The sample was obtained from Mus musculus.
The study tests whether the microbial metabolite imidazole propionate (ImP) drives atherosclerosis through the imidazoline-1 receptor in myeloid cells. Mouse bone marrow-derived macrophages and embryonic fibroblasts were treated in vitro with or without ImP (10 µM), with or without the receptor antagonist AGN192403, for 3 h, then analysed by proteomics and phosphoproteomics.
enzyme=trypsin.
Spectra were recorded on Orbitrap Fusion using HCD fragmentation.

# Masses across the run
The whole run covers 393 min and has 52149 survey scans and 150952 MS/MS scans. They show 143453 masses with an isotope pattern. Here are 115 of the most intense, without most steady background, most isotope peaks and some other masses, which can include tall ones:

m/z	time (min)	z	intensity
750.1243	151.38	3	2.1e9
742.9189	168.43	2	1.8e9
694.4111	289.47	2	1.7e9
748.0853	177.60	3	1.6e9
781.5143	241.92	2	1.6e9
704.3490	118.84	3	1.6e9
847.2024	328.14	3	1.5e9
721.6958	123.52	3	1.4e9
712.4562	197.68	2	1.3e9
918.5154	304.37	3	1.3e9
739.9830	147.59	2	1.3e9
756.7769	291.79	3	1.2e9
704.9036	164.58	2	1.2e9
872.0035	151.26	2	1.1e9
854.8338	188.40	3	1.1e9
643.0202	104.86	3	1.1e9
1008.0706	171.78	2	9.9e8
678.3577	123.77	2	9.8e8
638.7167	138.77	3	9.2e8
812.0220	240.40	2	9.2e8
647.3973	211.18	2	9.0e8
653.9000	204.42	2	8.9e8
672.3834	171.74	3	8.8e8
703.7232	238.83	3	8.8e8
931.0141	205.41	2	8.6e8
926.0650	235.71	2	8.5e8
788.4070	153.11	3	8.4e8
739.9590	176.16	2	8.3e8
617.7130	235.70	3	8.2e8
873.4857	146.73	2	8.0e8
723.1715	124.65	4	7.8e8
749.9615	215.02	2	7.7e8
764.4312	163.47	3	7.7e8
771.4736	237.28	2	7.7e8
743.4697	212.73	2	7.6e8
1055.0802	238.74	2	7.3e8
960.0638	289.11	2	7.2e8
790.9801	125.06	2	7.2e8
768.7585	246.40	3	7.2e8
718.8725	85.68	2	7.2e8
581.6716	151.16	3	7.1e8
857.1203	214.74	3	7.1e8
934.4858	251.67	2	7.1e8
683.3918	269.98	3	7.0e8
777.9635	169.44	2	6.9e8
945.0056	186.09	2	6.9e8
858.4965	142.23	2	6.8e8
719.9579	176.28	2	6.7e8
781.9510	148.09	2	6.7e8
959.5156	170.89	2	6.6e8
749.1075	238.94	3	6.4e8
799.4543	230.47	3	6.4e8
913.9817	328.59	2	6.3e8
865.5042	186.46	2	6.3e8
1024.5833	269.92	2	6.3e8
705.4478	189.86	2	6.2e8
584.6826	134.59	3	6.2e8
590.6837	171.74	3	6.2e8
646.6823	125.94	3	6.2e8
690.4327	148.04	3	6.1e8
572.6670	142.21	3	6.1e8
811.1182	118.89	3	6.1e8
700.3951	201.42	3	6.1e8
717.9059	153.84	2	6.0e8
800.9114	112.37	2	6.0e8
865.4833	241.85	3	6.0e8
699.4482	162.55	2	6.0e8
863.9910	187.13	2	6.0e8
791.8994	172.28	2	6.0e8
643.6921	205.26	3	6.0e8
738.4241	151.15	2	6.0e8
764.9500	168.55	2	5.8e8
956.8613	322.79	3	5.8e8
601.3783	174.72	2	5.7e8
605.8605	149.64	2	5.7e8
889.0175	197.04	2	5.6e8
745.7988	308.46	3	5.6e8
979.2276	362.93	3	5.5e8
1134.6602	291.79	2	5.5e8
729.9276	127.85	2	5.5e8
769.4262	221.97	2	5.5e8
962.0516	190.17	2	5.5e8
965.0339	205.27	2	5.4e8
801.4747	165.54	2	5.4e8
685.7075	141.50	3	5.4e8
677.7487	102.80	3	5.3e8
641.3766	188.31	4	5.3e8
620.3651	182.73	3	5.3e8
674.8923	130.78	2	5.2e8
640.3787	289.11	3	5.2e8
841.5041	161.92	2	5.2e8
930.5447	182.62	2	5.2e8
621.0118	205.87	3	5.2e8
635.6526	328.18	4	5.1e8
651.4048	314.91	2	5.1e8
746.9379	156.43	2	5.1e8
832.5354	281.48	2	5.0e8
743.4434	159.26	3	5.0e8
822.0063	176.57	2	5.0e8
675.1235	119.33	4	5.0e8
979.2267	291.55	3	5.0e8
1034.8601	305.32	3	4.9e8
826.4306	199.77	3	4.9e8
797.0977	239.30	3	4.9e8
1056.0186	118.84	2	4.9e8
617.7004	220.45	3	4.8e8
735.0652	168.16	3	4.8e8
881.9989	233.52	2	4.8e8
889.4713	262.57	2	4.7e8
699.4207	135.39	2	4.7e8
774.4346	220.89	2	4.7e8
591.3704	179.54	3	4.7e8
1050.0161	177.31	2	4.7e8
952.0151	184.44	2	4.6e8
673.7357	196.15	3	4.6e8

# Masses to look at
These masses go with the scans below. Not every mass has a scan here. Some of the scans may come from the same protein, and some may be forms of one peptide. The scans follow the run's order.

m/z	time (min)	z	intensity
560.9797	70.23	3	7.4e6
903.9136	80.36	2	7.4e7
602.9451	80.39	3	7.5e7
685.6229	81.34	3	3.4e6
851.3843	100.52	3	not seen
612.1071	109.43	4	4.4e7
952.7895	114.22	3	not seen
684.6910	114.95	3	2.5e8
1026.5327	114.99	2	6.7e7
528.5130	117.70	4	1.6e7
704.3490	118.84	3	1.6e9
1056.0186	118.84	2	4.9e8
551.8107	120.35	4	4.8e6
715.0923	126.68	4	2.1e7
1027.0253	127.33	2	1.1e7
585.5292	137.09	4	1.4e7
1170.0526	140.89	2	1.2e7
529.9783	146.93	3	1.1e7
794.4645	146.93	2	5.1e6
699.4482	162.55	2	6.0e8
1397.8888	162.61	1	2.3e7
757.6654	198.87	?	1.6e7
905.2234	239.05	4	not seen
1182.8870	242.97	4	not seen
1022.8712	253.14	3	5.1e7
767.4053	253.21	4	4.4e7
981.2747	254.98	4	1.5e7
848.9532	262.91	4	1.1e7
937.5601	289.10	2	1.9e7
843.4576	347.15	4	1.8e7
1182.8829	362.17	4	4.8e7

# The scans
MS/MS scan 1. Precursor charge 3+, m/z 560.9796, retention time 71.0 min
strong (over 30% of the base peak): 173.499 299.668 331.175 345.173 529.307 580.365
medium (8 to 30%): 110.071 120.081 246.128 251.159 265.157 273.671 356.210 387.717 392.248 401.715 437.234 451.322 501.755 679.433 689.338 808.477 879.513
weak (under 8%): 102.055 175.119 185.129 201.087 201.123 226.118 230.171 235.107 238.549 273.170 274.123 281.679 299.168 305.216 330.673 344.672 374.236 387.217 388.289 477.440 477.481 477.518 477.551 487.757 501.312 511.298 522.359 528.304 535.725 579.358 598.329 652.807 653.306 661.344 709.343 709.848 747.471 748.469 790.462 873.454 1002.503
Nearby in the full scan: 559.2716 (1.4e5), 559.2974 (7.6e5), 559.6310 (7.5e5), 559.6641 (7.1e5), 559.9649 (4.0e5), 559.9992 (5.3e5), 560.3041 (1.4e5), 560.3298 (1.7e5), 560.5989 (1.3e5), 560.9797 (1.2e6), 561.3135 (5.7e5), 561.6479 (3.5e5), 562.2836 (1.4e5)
Matches:
- (tmtpro)-SHC(cam)IAEVEK(tmtpro) - 99%
From: Albumin (ALB, P02769, Bos taurus), a common contaminant
Annotated peaks: 102.055: imm(E); 110.071: imm(H); 185.129: int IA; 201.087: int AE; 246.128: int C(cam)I-CO; 265.157: b2++; 274.123: int C(cam)I; 281.679: y2-H2O++; 305.216: whole tag; 345.173: b3++; 392.248: b1; 401.715: b4++; 437.234: b5++; 451.322: y1; 501.312: a2; 501.755: b6++; 511.298: b2-H2O; 529.307: b2; 580.365: y2; 661.344: a3; 679.433: y3; 689.338: b3; 790.462: y4-H2O; 808.477: y4; 873.454: b5; 879.513: y5; 1002.503: b6

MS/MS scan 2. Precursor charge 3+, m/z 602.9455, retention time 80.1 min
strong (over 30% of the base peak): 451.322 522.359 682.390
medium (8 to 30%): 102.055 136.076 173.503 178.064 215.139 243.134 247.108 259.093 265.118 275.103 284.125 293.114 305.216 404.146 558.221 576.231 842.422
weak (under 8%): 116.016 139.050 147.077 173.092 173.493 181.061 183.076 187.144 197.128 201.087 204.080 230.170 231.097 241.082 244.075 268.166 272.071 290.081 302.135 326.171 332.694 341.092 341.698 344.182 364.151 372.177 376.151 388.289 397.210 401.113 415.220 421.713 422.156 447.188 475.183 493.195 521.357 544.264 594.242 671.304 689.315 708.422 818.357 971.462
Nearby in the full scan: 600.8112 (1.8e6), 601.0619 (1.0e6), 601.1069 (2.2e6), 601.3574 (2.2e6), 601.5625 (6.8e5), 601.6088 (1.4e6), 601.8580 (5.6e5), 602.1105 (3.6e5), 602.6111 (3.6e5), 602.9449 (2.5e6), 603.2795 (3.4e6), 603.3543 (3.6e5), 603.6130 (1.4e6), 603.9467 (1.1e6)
Matches:
- EYEATLEEC(cam)C(cam)AK(tmtpro) - 99%
From: Albumin (ALB, P02769, Bos taurus), a common contaminant
Annotated peaks: 102.055: a1; 136.076: imm(Y); 173.092: int AT; 183.076: int EA-H2O; 187.144: int TL-CO; 197.128: int TL-H2O; 201.087: int EA; 215.139: int TL; 231.097: int EE-CO; 241.082: int EE-H2O; 243.134: int LE; 259.093: int EE; 265.118: a2; 272.071: int EC(cam)-H2O; 275.103: b2-H2O; 284.125: int EAT-H2O; 290.081: int EC(cam); 293.114: b2; 302.135: int EAT; 305.216: whole tag; 326.171: int TLE-H2O; 341.698: y3++; 344.182: int TLE; 364.151: int YEA; 372.177: int LEE; 404.146: b3-H2O; 415.220: int EATL; 421.713: y4++; 422.156: b3; 451.322: y1; 475.183: b4-H2O; 493.195: b4; 522.359: y2; 576.231: b5-H2O; 594.242: b5; 682.390: y3; 689.315: b6-H2O; 818.357: b7-H2O; 842.422: y4; 971.462: y5

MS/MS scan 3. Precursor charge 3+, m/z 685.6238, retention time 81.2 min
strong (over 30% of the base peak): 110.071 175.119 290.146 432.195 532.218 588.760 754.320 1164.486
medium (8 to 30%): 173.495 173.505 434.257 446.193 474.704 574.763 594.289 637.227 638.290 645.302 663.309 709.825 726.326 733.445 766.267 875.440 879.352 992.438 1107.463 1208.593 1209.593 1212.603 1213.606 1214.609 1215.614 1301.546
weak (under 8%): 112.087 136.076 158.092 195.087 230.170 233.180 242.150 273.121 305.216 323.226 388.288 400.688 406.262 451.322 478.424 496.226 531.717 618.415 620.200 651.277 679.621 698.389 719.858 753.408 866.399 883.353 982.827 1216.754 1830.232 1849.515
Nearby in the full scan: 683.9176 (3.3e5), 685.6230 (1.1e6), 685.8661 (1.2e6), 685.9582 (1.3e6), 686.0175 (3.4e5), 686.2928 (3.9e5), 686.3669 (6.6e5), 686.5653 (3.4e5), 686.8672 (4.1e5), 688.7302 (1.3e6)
Matches: no reliable match

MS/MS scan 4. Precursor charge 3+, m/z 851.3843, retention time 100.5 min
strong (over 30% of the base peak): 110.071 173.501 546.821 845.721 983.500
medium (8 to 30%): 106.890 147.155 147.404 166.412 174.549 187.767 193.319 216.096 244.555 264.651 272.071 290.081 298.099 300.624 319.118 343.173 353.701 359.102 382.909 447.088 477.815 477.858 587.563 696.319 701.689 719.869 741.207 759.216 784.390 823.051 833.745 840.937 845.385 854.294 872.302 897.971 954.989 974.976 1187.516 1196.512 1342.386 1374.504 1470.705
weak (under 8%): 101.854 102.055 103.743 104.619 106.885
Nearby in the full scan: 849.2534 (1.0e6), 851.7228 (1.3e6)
Matches:
- EC(cam)C(cam)HGDLLEC(cam)ADDRADLAK(tmtpro) - 90%
From: Albumin (ALB, P02769, Bos taurus), a common contaminant
Annotated peaks: 102.055: a1; 110.071: imm(H); 272.071: b2-H2O; 290.081: b2; 298.099: int C(cam)H; 343.173: int DRA; 546.821: y7++; 701.689: y16+++; 719.869: y10++; 741.207: b6-H2O; 759.216: b6; 784.390: y11++; 840.937: y12++; 845.385: prec-H2O+++; 845.721: prec-NH3+++; 854.294: b7-H2O; 872.302: b7; 954.989: y14++; 974.976: y15-NH3++; 983.500: y15++

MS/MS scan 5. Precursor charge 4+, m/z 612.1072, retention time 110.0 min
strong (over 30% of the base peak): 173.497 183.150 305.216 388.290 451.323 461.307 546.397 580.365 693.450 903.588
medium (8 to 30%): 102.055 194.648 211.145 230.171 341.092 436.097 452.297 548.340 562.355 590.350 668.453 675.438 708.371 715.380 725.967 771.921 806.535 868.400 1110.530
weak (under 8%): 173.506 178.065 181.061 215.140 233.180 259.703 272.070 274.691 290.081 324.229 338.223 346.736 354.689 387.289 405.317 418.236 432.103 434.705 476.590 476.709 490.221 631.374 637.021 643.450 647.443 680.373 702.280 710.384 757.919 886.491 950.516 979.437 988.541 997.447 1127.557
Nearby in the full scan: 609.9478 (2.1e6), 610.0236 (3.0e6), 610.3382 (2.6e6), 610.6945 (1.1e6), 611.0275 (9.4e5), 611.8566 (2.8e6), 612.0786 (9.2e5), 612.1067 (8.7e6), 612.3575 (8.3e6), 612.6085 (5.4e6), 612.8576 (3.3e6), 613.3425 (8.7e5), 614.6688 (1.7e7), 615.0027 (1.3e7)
Matches:
- LK(tmtpro)EC(cam)C(cam)DK(tmtpro)PLLEK(tmtpro) - 99%
From: Albumin (ALB, P02769, Bos taurus), a common contaminant
Annotated peaks: 102.055: imm(E); 183.150: int PL-CO; 211.145: int PL; 272.070: int EC(cam)-H2O; 290.081: int EC(cam); 305.216: whole tag; 324.229: int PLL; 338.223: b3++; 418.236: b4++; 436.097: int C(cam)C(cam)D; 451.323: y1; 452.297: y5++; 546.397: b2; 548.340: int DK(tmtpro); 562.355: y2-H2O; 580.365: y2; 643.450: int K(tmtpro)PL; 647.443: a3; 668.453: y6++; 675.438: b3; 693.450: y3; 708.371: int C(cam)DK(tmtpro); 725.967: y7++; 771.921: b7++; 806.535: y4; 868.400: int C(cam)C(cam)DK(tmtpro); 903.588: y5; 950.516: y10++; 1110.530: b6

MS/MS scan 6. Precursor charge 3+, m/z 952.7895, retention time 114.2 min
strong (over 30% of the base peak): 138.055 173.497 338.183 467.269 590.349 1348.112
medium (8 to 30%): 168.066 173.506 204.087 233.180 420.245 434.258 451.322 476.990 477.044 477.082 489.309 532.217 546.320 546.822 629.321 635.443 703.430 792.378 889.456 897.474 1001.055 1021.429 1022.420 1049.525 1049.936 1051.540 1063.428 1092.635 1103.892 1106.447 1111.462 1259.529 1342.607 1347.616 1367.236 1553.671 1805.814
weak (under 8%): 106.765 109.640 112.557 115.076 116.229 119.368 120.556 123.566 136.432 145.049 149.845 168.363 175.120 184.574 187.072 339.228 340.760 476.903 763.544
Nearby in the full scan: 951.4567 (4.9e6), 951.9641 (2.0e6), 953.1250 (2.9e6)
Matches:
- (tmtpro)-EC(cam)C(cam)HGDLLEC(cam)ADDRADLAK(tmtpro) - 90%
From: Albumin (ALB, P02769, Bos taurus), a common contaminant
Annotated peaks: 434.258: b1; 451.322: y1; 489.309: y6++; 532.217: b6++; 546.822: y7++; 635.443: y3; 897.474: y13++; 1063.428: b6; 1092.635: y7; 1111.462: b16++

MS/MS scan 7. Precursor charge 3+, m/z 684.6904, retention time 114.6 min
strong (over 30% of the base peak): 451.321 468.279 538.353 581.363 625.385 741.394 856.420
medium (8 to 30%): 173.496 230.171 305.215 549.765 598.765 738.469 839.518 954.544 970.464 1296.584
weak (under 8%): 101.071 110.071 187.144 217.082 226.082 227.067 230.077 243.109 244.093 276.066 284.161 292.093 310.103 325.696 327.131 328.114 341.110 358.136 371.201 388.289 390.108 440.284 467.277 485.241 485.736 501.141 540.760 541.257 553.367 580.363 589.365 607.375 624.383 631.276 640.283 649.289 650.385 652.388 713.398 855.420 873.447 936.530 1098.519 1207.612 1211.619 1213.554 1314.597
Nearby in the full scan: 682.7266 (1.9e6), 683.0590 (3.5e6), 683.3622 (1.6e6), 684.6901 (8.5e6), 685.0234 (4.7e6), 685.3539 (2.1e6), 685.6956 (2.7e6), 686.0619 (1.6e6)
Matches:
- (tmtpro)-YIC(cam)DNQDTISSK(tmtpro) - 99%
From: Albumin (ALB, P02769, Bos taurus), a common contaminant
Annotated peaks: 101.071: imm(Q); 217.082: int DT; 230.077: int DN; 243.109: int NQ; 244.093: int QD; 276.066: int C(cam)D; 305.215: whole tag; 358.136: int DNQ; 390.108: int C(cam)DN; 440.284: a1; 451.321: y1; 468.279: b1; 538.353: y2; 553.367: a2; 581.363: b2; 607.375: y3-H2O; 625.385: y3; 713.398: a3; 738.469: y4; 741.394: b3; 839.518: y5; 856.420: b4; 936.530: y6-H2O; 954.544: y6; 970.464: b5; 1098.519: b6; 1213.554: b7; 1296.584: b8-H2O; 1314.597: b8

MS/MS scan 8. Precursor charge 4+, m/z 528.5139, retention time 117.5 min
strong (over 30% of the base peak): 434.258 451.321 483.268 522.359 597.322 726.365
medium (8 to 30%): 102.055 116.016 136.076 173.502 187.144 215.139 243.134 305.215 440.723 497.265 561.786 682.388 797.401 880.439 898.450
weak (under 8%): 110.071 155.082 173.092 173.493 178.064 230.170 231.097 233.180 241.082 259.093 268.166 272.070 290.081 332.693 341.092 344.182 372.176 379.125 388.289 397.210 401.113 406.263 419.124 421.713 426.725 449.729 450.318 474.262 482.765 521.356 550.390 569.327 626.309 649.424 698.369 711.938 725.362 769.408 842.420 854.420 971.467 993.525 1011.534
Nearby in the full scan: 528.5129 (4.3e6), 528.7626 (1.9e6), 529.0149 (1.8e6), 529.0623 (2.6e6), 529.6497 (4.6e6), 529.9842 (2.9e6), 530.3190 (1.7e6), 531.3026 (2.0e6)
Compared with scan 2, this peptide measures about 304.21 Da heavier. Recurring here: scan 2's y1, y2, y3, y4, y4++ and y5. Shifted by that mass: that scan's b2 to 597.322, b3 to 726.365, b4 to 797.401, b5 to 898.450.
Matches:
- (tmtpro)-EYEATLEEC(cam)C(cam)AK(tmtpro) - 99%
From: Albumin (ALB, P02769, Bos taurus), a common contaminant
Annotated peaks: 102.055: imm(E); 136.076: imm(Y); 155.082: int AT-H2O; 173.092: int AT; 187.144: int TL-CO; 215.139: int TL; 231.097: int EE-CO; 241.082: int EE-H2O; 243.134: int LE; 259.093: int EE; 272.070: int EC(cam)-H2O; 290.081: int EC(cam); 305.215: whole tag; 344.182: int TLE; 372.176: int LEE; 401.113: int EEC(cam)-H2O; 406.263: a1; 419.124: int EEC(cam); 421.713: y4++; 434.258: b1; 451.321: y1; 522.359: y2; 569.327: a2; 597.322: b2; 682.388: y3; 698.369: a3; 726.365: b3; 769.408: a4; 797.401: b4; 842.420: y4; 880.439: b5-H2O; 898.450: b5; 971.467: y5; 993.525: b6-H2O; 1011.534: b6

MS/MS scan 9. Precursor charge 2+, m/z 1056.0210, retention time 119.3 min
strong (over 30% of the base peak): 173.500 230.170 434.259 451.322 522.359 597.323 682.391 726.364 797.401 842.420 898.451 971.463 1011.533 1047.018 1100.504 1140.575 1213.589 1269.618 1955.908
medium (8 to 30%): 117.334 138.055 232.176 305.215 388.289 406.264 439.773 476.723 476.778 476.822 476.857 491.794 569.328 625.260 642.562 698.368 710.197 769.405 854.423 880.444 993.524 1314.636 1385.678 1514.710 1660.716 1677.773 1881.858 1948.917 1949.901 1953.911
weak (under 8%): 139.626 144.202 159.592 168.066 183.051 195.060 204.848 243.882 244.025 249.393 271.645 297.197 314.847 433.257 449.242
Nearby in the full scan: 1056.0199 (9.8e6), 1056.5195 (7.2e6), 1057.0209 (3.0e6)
The same neutral mass as scan 8, at another charge, but 2 min later. Shared peaks include scan 8's b4, b5, b6, y1, y2, y3, y4 and y5.
Matches:
- (tmtpro)-EYEATLEEC(cam)C(cam)AK(tmtpro) - 99%
From: Albumin (ALB, P02769, Bos taurus), a common contaminant
Annotated peaks: 305.215: whole tag; 406.264: a1; 434.259: b1; 451.322: y1; 522.359: y2; 569.328: a2; 597.323: b2; 682.391: y3; 698.368: a3; 726.364: b3; 769.405: a4; 797.401: b4; 842.420: y4; 880.444: b5-H2O; 898.451: b5; 971.463: y5; 993.524: b6-H2O; 1011.533: b6; 1047.018: prec-H2O++; 1100.504: y6; 1140.575: b7; 1213.589: y7; 1269.618: b8; 1314.636: y8; 1385.678: y9; 1514.710: y10; 1660.716: b11; 1677.773: y11

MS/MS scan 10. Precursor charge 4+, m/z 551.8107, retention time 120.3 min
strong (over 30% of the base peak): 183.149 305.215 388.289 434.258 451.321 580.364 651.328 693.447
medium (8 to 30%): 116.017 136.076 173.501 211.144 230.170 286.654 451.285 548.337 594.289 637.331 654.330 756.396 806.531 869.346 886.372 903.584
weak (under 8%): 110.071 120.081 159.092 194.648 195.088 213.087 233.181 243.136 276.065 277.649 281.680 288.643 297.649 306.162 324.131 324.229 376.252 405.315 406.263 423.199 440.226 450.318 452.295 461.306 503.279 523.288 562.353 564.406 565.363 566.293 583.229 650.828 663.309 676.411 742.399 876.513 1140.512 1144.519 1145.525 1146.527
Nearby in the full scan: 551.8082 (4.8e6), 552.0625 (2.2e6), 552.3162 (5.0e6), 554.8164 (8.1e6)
Relative to scan 5, the neutral mass is about 241.19 Da lighter. Recurring here: scan 5's y1, y2, y3, y4, y5 and y5++. Moved by the same mass, divided by the ion's charge: that scan's b3 to 434.258 (b1 here), b6 to 869.346 (b4 here), b7++ to 651.328 (b5++ here).
Matches:
- (tmtpro)-EC(cam)C(cam)DK(tmtpro)PLLEK(tmtpro) - 99%
From: Albumin (ALB, P02769, Bos taurus), a common contaminant
Annotated peaks: 183.149: int PL-CO; 211.144: int PL; 243.136: int LE; 276.065: int C(cam)D; 281.680: y2-H2O++; 305.215: whole tag; 324.229: int PLL; 406.263: a1; 434.258: b1; 451.321: y1; 452.295: y5++; 548.337: int DK(tmtpro); 562.353: y2-H2O; 566.293: a2; 580.364: y2; 594.289: b2; 651.328: b5++; 693.447: y3; 756.396: b7++; 806.531: y4; 869.346: b4; 903.584: y5

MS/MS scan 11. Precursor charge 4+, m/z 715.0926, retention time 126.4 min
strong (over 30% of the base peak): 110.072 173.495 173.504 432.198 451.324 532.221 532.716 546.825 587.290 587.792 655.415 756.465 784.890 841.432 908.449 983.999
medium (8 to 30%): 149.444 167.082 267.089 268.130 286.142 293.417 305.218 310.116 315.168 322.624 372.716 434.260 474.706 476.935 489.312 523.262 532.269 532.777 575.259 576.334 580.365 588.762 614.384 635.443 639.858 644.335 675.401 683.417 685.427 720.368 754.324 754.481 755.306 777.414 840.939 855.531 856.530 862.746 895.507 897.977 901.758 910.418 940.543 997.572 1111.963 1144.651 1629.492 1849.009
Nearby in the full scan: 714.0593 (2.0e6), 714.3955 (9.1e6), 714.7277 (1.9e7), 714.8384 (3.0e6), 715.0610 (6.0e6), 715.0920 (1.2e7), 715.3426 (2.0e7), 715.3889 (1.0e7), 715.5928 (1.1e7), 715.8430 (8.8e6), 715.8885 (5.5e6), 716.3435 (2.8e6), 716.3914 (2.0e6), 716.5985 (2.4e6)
Matches: not identified

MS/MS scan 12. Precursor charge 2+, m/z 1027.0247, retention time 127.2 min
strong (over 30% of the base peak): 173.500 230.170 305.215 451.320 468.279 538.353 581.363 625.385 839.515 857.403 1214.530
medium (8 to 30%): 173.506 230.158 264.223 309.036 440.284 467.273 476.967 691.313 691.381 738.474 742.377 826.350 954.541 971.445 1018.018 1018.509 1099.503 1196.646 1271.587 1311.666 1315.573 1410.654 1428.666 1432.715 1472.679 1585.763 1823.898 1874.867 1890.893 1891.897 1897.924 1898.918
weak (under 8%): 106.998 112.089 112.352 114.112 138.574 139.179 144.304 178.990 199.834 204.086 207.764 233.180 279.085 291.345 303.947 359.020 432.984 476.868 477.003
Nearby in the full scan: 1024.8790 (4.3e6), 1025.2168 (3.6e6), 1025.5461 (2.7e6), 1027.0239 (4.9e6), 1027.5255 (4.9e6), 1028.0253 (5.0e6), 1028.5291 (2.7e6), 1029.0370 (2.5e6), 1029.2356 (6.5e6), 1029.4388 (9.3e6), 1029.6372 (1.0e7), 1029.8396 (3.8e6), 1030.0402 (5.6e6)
Matches: no confident match

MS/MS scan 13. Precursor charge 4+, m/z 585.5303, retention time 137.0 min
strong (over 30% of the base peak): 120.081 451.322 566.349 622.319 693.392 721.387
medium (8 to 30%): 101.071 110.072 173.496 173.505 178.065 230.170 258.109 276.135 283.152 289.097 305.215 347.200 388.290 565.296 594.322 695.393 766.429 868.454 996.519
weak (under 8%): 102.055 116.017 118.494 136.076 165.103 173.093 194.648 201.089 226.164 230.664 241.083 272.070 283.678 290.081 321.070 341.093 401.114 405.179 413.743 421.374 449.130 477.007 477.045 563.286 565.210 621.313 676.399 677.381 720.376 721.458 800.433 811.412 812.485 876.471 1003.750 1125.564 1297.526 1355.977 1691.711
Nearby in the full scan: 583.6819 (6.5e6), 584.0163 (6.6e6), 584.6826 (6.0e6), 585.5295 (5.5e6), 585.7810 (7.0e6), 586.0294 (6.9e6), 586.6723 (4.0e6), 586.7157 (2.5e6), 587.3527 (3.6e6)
Matches:
- (tmtpro)-YN(-nh3)GVFQEC(cam)C(cam)QAEDK(tmtpro) - 75%
- something else - 25%
From: Albumin (ALB, P02769, Bos taurus), a common contaminant, if the peptide is right
Annotated peaks: 101.071: imm(Q); 102.055: imm(E); 120.081: imm(F); 136.076: imm(Y); 173.093: int AE-CO; 201.089: int AE; 226.164: y1++; 258.109: int QE; 272.070: int EC(cam)-H2O; 276.135: int FQ; 283.678: y2++; 289.097: int C(cam)Q; 290.081: int EC(cam); 305.215: whole tag; 321.070: int C(cam)C(cam); 405.179: int FQE; 449.130: int C(cam)C(cam)Q; 451.322: y1; 565.210: int FQEC(cam); 565.296: b2; 566.349: y2; 594.322: a3; 622.319: b3; 677.381: y3-H2O; 693.392: a4; 695.393: y3; 721.387: b4; 766.429: y4; 868.454: b5; 876.471: y5-H2O; 996.519: b6; 1125.564: b7

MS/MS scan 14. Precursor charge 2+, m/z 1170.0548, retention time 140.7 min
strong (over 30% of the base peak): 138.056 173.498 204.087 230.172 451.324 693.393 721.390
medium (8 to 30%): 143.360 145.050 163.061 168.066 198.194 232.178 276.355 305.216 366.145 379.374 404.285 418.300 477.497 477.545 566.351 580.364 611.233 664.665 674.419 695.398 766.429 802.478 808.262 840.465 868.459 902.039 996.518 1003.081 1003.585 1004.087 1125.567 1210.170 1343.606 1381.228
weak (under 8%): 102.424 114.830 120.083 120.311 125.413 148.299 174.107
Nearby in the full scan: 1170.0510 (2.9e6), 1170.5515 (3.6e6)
Matches:
- (tmtpro)-YN(-nh3)GVFQEC(cam)C(cam)QAEDK(tmtpro) - 70%
- something else - 30%
From: Albumin (ALB, P02769, Bos taurus), a common contaminant, if the peptide is right
Annotated peaks: 120.083: imm(F); 305.216: whole tag; 451.324: y1; 566.351: y2; 693.393: a4; 695.398: y3; 721.390: b4; 766.429: y4; 840.465: a5; 868.459: b5; 996.518: b6; 1125.567: b7; 1343.606: y8

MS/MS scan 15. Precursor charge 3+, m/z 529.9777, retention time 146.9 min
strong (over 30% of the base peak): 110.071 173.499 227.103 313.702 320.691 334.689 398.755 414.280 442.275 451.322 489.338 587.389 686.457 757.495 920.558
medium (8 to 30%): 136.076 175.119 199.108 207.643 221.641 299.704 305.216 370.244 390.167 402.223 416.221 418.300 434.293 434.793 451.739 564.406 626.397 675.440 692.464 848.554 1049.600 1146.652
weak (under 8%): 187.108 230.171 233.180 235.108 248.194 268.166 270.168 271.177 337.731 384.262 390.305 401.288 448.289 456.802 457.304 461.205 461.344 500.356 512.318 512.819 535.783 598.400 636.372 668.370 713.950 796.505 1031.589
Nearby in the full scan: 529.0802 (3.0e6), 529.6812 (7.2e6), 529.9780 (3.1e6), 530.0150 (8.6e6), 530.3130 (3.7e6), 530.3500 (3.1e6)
Matches:
- (tmtpro)-HPEYAVSVLLR - 99%
From: Albumin (ALB, P02769, Bos taurus), a common contaminant
Annotated peaks: 110.071: imm(H); 136.076: imm(Y); 175.119: y1; 187.108: int VS; 199.108: int PE-CO; 221.641: b1++; 227.103: int PE; 235.108: int YA; 270.168: b2++; 271.177: y2-NH3; 305.216: whole tag; 334.689: b3++; 370.244: y7-H2O++; 384.262: y3-NH3; 390.167: int PEY; 401.288: y3; 414.280: a1; 416.221: b4++; 442.275: b1; 451.739: b5++; 461.205: int PEYA; 500.356: y4; 535.783: b7-H2O++; 587.389: y5; 668.370: b3; 686.457: y6; 757.495: y7; 920.558: y8; 1031.589: y9-H2O; 1049.600: y9; 1146.652: y10
Likely co-fragmented peptide: (tmtpro)-LAHLGVQIK(tmtpro) (3+, m/z 529.68): 451.322: y1; 489.338: b2; 564.406: y2; 626.397: b3; 692.464: y3; 796.505: b5; 848.554: y5

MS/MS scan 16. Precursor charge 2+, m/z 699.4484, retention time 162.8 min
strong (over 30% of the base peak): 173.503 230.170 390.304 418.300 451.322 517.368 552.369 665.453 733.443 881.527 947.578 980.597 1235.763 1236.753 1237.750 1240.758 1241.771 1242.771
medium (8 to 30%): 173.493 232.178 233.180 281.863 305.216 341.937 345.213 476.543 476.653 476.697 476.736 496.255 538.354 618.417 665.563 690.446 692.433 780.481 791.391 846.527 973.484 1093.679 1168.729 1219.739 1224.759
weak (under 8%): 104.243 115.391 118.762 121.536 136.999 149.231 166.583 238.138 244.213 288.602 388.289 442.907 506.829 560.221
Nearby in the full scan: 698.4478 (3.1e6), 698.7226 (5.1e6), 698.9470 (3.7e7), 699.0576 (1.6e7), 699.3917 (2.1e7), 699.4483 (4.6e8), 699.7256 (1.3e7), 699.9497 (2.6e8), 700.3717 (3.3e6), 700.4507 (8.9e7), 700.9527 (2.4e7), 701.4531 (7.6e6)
Matches:
- (tmtpro)-LVTDLTK(tmtpro) - 99%
From: Albumin (ALB, P02769, Bos taurus), a common contaminant
Annotated peaks: 305.216: whole tag; 390.304: a1; 418.300: b1; 451.322: y1; 517.368: b2; 552.369: y2; 618.417: b3; 665.453: y3; 690.446: prec-H2O++; 733.443: b4; 780.481: y4; 846.527: b5; 881.527: y5; 947.578: b6; 980.597: y6

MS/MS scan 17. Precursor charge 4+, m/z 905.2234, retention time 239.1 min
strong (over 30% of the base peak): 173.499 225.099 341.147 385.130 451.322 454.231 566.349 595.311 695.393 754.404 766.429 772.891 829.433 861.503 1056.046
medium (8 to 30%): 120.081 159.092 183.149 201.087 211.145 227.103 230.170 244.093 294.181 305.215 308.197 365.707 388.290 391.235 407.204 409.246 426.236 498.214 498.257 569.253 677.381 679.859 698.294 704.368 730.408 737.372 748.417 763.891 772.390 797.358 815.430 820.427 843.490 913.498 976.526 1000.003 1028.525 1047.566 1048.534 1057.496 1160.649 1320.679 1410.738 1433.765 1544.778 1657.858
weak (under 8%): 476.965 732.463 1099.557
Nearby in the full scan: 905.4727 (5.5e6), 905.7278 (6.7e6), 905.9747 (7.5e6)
Matches:
- SHC(cam)IAEVEK(tmtpro)DAIPENLPPLTADFAEDK(tmtpro) - 99%
From: Albumin (ALB, P02769, Bos taurus), a common contaminant
Annotated peaks: 120.081: imm(F); 183.149: int IP-CO; 201.087: int AE; 211.145: int IP; 225.099: b2; 227.103: int PE; 244.093: int EN; 305.215: whole tag; 308.197: int LPP; 341.147: int PEN; 385.130: b3; 409.246: int PPLT; 451.322: y1; 454.231: int IPEN; 498.214: b4; 498.257: int PLTAD; 566.349: y2; 569.253: b5; 595.311: int PPLTAD; 677.381: y3-H2O; 679.859: b9++; 695.393: y3; 698.294: b6; 704.368: b16+++; 732.463: int K(tmtpro)DAI; 737.372: b10++; 748.417: y4-H2O; 754.404: y11++; 763.891: b11-H2O++; 766.429: y4; 772.891: b11++; 797.358: b7; 820.427: b12-H2O++; 829.433: b12++; 913.498: y5; 1028.525: y6; 1056.046: b16++; 1099.557: y7; 1410.738: y10; 1544.778: b11; 1657.858: b12

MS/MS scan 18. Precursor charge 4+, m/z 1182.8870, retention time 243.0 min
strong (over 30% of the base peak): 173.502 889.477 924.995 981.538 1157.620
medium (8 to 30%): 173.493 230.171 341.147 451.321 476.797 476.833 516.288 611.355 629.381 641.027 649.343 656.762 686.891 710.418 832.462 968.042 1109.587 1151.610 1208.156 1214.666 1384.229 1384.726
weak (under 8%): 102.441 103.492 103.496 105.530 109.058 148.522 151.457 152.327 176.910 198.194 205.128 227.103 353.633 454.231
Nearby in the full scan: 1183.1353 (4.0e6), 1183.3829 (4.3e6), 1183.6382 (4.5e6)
Matches:
- (tmtpro)-SHC(cam)IAEVEK(tmtpro)DAIPENLPPLTADFAEDK(tmtpro)DVC(cam)K(tmtpro) - 90%
From: Albumin (ALB, P02769, Bos taurus), a common contaminant
Annotated peaks: 227.103: int PE; 341.147: int PEN; 451.321: y1; 454.231: int IPEN; 611.355: y2; 629.381: y5++; 686.891: y6++; 710.418: y3; 889.477: b10++; 924.995: b11++; 981.538: b12++; 1151.610: b15++; 1157.620: y15++; 1208.156: b16++; 1384.229: y19++; 1384.726: y19++ isotope

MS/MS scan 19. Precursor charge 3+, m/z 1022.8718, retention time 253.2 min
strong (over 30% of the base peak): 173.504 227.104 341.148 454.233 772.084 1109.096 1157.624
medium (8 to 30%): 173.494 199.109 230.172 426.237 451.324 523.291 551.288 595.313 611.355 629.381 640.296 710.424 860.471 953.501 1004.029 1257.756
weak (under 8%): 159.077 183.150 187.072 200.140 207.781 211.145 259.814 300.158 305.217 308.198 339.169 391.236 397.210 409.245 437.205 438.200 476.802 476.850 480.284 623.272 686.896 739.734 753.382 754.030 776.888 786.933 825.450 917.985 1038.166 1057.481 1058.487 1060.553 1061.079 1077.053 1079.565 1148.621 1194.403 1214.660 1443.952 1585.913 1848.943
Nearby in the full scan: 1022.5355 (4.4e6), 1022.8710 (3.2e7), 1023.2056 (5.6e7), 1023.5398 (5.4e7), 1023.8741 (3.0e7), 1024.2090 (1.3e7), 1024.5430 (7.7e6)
Compared with scan 18, the neutral mass is about 1661.93 Da lighter. Recurring here: that scan's y1, y2, y3, y5++, y6++ and y15++.
Matches:
- DAIPENLPPLTADFAEDK(tmtpro)DVC(cam)K(tmtpro) - 99%
From: Albumin (ALB, P02769, Bos taurus), a common contaminant
Annotated peaks: 159.077: a2; 183.150: int IP-CO; 187.072: b2; 199.109: int PE-CO; 211.145: int IP; 227.104: int PE; 300.158: b3; 305.217: whole tag; 308.198: int LPP; 341.148: int PEN; 397.210: b4; 409.245: int PPLT; 451.324: y1; 454.233: int IPEN; 480.284: int PPLTA; 551.288: int PENLP; 595.313: int PPLTAD; 611.355: y2; 623.272: b6-NH3; 629.381: y5++; 640.296: b6; 686.896: y6++; 710.424: y3; 753.382: b7; 786.933: y8++; 825.450: y4; 860.471: y9++; 917.985: y10++; 953.501: y11++; 1004.029: y12++; 1109.096: y14++; 1148.621: y15-H2O++; 1157.624: y15++; 1214.660: b12-H2O; 1257.756: y5

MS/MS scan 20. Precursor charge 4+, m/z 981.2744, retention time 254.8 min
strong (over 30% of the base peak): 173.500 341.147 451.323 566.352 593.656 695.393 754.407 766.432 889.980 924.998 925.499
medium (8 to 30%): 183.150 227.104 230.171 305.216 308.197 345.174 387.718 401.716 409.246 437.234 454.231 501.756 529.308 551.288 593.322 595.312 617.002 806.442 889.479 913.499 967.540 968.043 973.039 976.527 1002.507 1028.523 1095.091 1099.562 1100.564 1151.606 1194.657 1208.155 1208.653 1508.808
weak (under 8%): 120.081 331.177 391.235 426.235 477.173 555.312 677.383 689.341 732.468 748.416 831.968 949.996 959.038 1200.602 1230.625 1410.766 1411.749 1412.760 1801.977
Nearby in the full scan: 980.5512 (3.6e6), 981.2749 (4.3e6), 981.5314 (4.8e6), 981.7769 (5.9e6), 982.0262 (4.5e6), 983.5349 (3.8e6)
Against scan 17, the neutral mass is about 304.20 Da heavier. The peaks in common include scan 17's y1, y2, y3, y4, y5, y6, y7 and y11++. Moved by the same mass, divided by the ion's charge: scan 17's b2 to 529.308, b3 to 689.341, b6 to 1002.507, b9++ to 831.968, b10++ to 889.479.
Matches:
- (tmtpro)-SHC(cam)IAEVEK(tmtpro)DAIPENLPPLTADFAEDK(tmtpro) - 99%
From: Albumin (ALB, P02769, Bos taurus), a common contaminant
Annotated peaks: 120.081: imm(F); 227.104: int PE; 305.216: whole tag; 308.197: int LPP; 341.147: int PEN; 345.174: b3++; 401.716: b4++; 409.246: int PPLT; 437.234: b5++; 451.323: y1; 454.231: int IPEN; 501.756: b6++; 529.308: b2; 551.288: b7++; 566.352: y2; 593.322: b10+++; 593.656: b10+++ isotope; 595.312: int PPLTAD; 617.002: b11+++; 677.383: y3-H2O; 689.341: b3; 695.393: y3; 748.416: y4-H2O; 754.407: y11++; 766.432: y4; 831.968: b9++; 889.479: b10++; 889.980: b10++ isotope; 913.499: y5; 924.998: b11++; 925.499: b11++ isotope; 1002.507: b6; 1028.523: y6; 1099.562: y7; 1100.564: y7 isotope; 1151.606: b15++; 1200.602: y8; 1208.155: b16++; 1208.653: b16++ isotope; 1230.625: b8

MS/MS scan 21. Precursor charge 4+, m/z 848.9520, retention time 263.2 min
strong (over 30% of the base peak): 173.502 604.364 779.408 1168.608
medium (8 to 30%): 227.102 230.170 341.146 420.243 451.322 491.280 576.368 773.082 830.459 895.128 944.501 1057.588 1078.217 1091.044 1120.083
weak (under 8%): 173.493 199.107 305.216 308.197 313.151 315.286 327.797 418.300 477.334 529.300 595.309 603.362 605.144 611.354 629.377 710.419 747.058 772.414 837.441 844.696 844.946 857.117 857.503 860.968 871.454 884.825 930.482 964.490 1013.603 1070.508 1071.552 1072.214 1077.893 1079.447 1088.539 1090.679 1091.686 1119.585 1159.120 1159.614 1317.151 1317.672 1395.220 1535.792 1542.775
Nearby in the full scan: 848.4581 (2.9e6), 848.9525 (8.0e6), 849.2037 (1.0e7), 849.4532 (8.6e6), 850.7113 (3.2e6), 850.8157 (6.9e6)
Compared with scan 19, the neutral mass is about 326.19 Da heavier. The peaks in common include that scan's y1, y2, y3 and y5++.
Matches:
- (tmtpro)-DAIPENLPPLTADFAEDK(tmtpro)DVC(cam)K(tmtpro), carrying a sodium ion in place of a proton (+21.982 Da) at an undetermined site - 90%
From: Albumin (ALB, P02769, Bos taurus), a common contaminant
Annotated peaks: 199.107: int PE-CO; 227.102: int PE; 305.216: whole tag; 308.197: int LPP; 341.146: int PEN; 420.243: b1; 451.322: y1; 491.280: b2; 576.368: a3; 595.309: int PPLTAD; 604.364: b3; 611.354: y2; 629.377: y5++; 710.419: y3; 747.058: y14+++; 779.408: y15+++; 830.459: b5; 844.696: prec-NH3++++; 844.946: prec-NH3++++ isotope; 871.454: y9++; 930.482: y19+++; 944.501: b6; 964.490: y11++; 1057.588: b7; 1071.552: y13++; 1120.083: y14++; 1159.614: y15-H2O++; 1168.608: y15++; 1395.220: y19++

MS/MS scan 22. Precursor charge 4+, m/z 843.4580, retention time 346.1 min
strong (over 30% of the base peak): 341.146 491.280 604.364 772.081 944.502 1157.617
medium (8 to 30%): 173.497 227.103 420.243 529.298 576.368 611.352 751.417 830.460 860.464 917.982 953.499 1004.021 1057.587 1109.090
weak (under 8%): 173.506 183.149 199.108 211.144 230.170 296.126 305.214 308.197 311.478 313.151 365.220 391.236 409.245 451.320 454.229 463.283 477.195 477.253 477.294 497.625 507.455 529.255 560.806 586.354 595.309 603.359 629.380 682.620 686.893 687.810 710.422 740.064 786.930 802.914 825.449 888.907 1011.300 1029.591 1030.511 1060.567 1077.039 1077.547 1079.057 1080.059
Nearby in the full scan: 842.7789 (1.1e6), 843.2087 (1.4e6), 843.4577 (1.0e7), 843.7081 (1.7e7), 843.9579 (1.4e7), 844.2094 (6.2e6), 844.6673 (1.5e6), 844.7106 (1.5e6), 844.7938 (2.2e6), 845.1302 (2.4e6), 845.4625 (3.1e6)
Compared with scan 19, this peptide measures about 304.21 Da heavier. Shared peaks include scan 19's y6++, y8++, y9++, y10++, y11++, y12++, y14++ and y15++. Moved by the same mass: scan 19's b2 to 491.280, b3 to 604.364, b6 to 944.502, b7 to 1057.587.
Matches:
- (tmtpro)-DAIPENLPPLTADFAEDK(tmtpro)DVC(cam)K(tmtpro) - 99%
From: Albumin (ALB, P02769, Bos taurus), a common contaminant
Annotated peaks: 183.149: int IP-CO; 199.108: int PE-CO; 211.144: int IP; 227.103: int PE; 305.214: whole tag; 308.197: int LPP; 341.146: int PEN; 409.245: int PPLT; 420.243: b1; 451.320: y1; 454.229: int IPEN; 463.283: a2; 491.280: b2; 576.368: a3; 586.354: b3-H2O; 595.309: int PPLTAD; 604.364: b3; 611.352: y2; 629.380: y5++; 686.893: y6++; 710.422: y3; 751.417: y7++; 772.081: y15+++; 786.930: y8++; 825.449: y4; 830.460: b5; 860.464: y9++; 917.982: y10++; 944.502: b6; 953.499: y11++; 1004.021: y12++; 1029.591: a7; 1057.587: b7; 1060.567: y13++; 1109.090: y14++; 1157.617: y15++

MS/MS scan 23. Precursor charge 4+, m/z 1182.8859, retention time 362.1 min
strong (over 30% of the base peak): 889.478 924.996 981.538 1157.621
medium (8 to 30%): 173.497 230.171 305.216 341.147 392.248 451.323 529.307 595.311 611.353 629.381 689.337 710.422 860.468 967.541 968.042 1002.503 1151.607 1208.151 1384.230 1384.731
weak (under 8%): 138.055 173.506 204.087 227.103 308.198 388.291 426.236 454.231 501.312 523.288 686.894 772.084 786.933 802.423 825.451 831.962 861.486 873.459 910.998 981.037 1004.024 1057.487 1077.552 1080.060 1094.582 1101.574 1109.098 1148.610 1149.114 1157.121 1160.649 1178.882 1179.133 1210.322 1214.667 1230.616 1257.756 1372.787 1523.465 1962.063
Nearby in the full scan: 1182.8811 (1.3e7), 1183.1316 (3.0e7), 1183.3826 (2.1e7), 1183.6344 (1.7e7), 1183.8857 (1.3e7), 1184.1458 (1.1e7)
The same precursor as scan 18, but 119 min later. Recurring here: that scan's b16++, y1, y2, y3, y5++, y6++, y15++ and y19++.
Matches:
- (tmtpro)-SHC(cam)IAEVEK(tmtpro)DAIPENLPPLTADFAEDK(tmtpro)DVC(cam)K(tmtpro) - 99%
From: Albumin (ALB, P02769, Bos taurus), a common contaminant
Annotated peaks: 227.103: int PE; 305.216: whole tag; 308.198: int LPP; 341.147: int PEN; 392.248: b1; 451.323: y1; 454.231: int IPEN; 501.312: a2; 529.307: b2; 595.311: int PPLTAD; 611.353: y2; 629.381: y5++; 686.894: y6++; 689.337: b3; 710.422: y3; 772.084: y15+++; 786.933: y8++; 802.423: b4; 825.451: y4; 831.962: b9++; 860.468: y9++; 873.459: b5; 889.478: b10++; 924.996: b11++; 981.538: b12++; 1002.503: b6; 1004.024: y12++; 1094.582: b14++; 1101.574: b7; 1109.098: y14++; 1148.610: y15-H2O++; 1149.114: y15-NH3++; 1151.607: b15++; 1157.621: y15++; 1208.151: b16++; 1230.616: b8; 1257.756: y5; 1372.787: y6; 1384.230: y19++; 1384.731: y19++ isotope; 1962.063: b12

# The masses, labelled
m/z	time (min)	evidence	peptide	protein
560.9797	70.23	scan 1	(tmtpro)-SHC(cam)IAEVEK(tmtpro)	ALB of Bos taurus, a contaminant
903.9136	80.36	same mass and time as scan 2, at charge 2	EYEATLEEC(cam)C(cam)AK(tmtpro)	ALB of Bos taurus, a contaminant
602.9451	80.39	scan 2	EYEATLEEC(cam)C(cam)AK(tmtpro)	ALB of Bos taurus, a contaminant
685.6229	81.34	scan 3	not assigned	-
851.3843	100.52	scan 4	EC(cam)C(cam)HGDLLEC(cam)ADDRADLAK(tmtpro)	ALB of Bos taurus, a contaminant
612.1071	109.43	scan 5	LK(tmtpro)EC(cam)C(cam)DK(tmtpro)PLLEK(tmtpro)	ALB of Bos taurus, a contaminant
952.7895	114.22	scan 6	(tmtpro)-EC(cam)C(cam)HGDLLEC(cam)ADDRADLAK(tmtpro)	ALB of Bos taurus, a contaminant
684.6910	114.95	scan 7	(tmtpro)-YIC(cam)DNQDTISSK(tmtpro)	ALB of Bos taurus, a contaminant
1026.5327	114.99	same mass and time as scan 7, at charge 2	(tmtpro)-YIC(cam)DNQDTISSK(tmtpro)	ALB of Bos taurus, a contaminant
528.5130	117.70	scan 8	(tmtpro)-EYEATLEEC(cam)C(cam)AK(tmtpro)	ALB of Bos taurus, a contaminant
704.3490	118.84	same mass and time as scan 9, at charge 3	(tmtpro)-EYEATLEEC(cam)C(cam)AK(tmtpro)	ALB of Bos taurus, a contaminant
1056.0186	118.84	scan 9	(tmtpro)-EYEATLEEC(cam)C(cam)AK(tmtpro)	ALB of Bos taurus, a contaminant
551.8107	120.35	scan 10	(tmtpro)-EC(cam)C(cam)DK(tmtpro)PLLEK(tmtpro)	ALB of Bos taurus, a contaminant
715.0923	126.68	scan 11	not assigned	-
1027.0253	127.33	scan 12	not assigned	-
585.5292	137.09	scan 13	(tmtpro)-YN(-nh3)GVFQEC(cam)C(cam)QAEDK(tmtpro) (uncertain)	ALB of Bos taurus, a contaminant, if the peptide is right
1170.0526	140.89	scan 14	(tmtpro)-YN(-nh3)GVFQEC(cam)C(cam)QAEDK(tmtpro) (uncertain)	ALB of Bos taurus, a contaminant, if the peptide is right
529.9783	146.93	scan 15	(tmtpro)-HPEYAVSVLLR	ALB of Bos taurus, a contaminant
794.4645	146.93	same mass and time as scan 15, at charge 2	(tmtpro)-HPEYAVSVLLR	ALB of Bos taurus, a contaminant
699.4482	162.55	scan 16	(tmtpro)-LVTDLTK(tmtpro)	ALB of Bos taurus, a contaminant
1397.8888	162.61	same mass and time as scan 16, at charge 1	(tmtpro)-LVTDLTK(tmtpro)	ALB of Bos taurus, a contaminant
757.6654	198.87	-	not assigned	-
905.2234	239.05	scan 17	SHC(cam)IAEVEK(tmtpro)DAIPENLPPLTADFAEDK(tmtpro)	ALB of Bos taurus, a contaminant
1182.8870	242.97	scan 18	(tmtpro)-SHC(cam)IAEVEK(tmtpro)DAIPENLPPLTADFAEDK(tmtpro)DVC(cam)K(tmtpro)	ALB of Bos taurus, a contaminant
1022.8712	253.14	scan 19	DAIPENLPPLTADFAEDK(tmtpro)DVC(cam)K(tmtpro)	ALB of Bos taurus, a contaminant
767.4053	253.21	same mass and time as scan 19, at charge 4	DAIPENLPPLTADFAEDK(tmtpro)DVC(cam)K(tmtpro)	ALB of Bos taurus, a contaminant
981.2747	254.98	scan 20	(tmtpro)-SHC(cam)IAEVEK(tmtpro)DAIPENLPPLTADFAEDK(tmtpro)	ALB of Bos taurus, a contaminant
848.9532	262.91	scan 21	(tmtpro)-DAIPENLPPLTADFAEDK(tmtpro)DVC(cam)K(tmtpro) with a sodium ion in place of a proton (+21.982 Da) (unlocalised)	ALB of Bos taurus, a contaminant
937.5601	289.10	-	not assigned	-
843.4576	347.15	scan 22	(tmtpro)-DAIPENLPPLTADFAEDK(tmtpro)DVC(cam)K(tmtpro)	ALB of Bos taurus, a contaminant
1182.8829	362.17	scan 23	(tmtpro)-SHC(cam)IAEVEK(tmtpro)DAIPENLPPLTADFAEDK(tmtpro)DVC(cam)K(tmtpro)	ALB of Bos taurus, a contaminant

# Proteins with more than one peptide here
- Scans 1, 2, 4, 5, 6, 7, 8, 9, 10, 15, 16, 17, 18, 19, 20, 21, 22 and 23: 11 peptides of Albumin (ALB, P02769, Bos taurus), a common contaminant. These scans cover residues 257-263, 267-340, 361-371 and 375-386 of its 607 residues. Scans 13 and 14 may belong here too.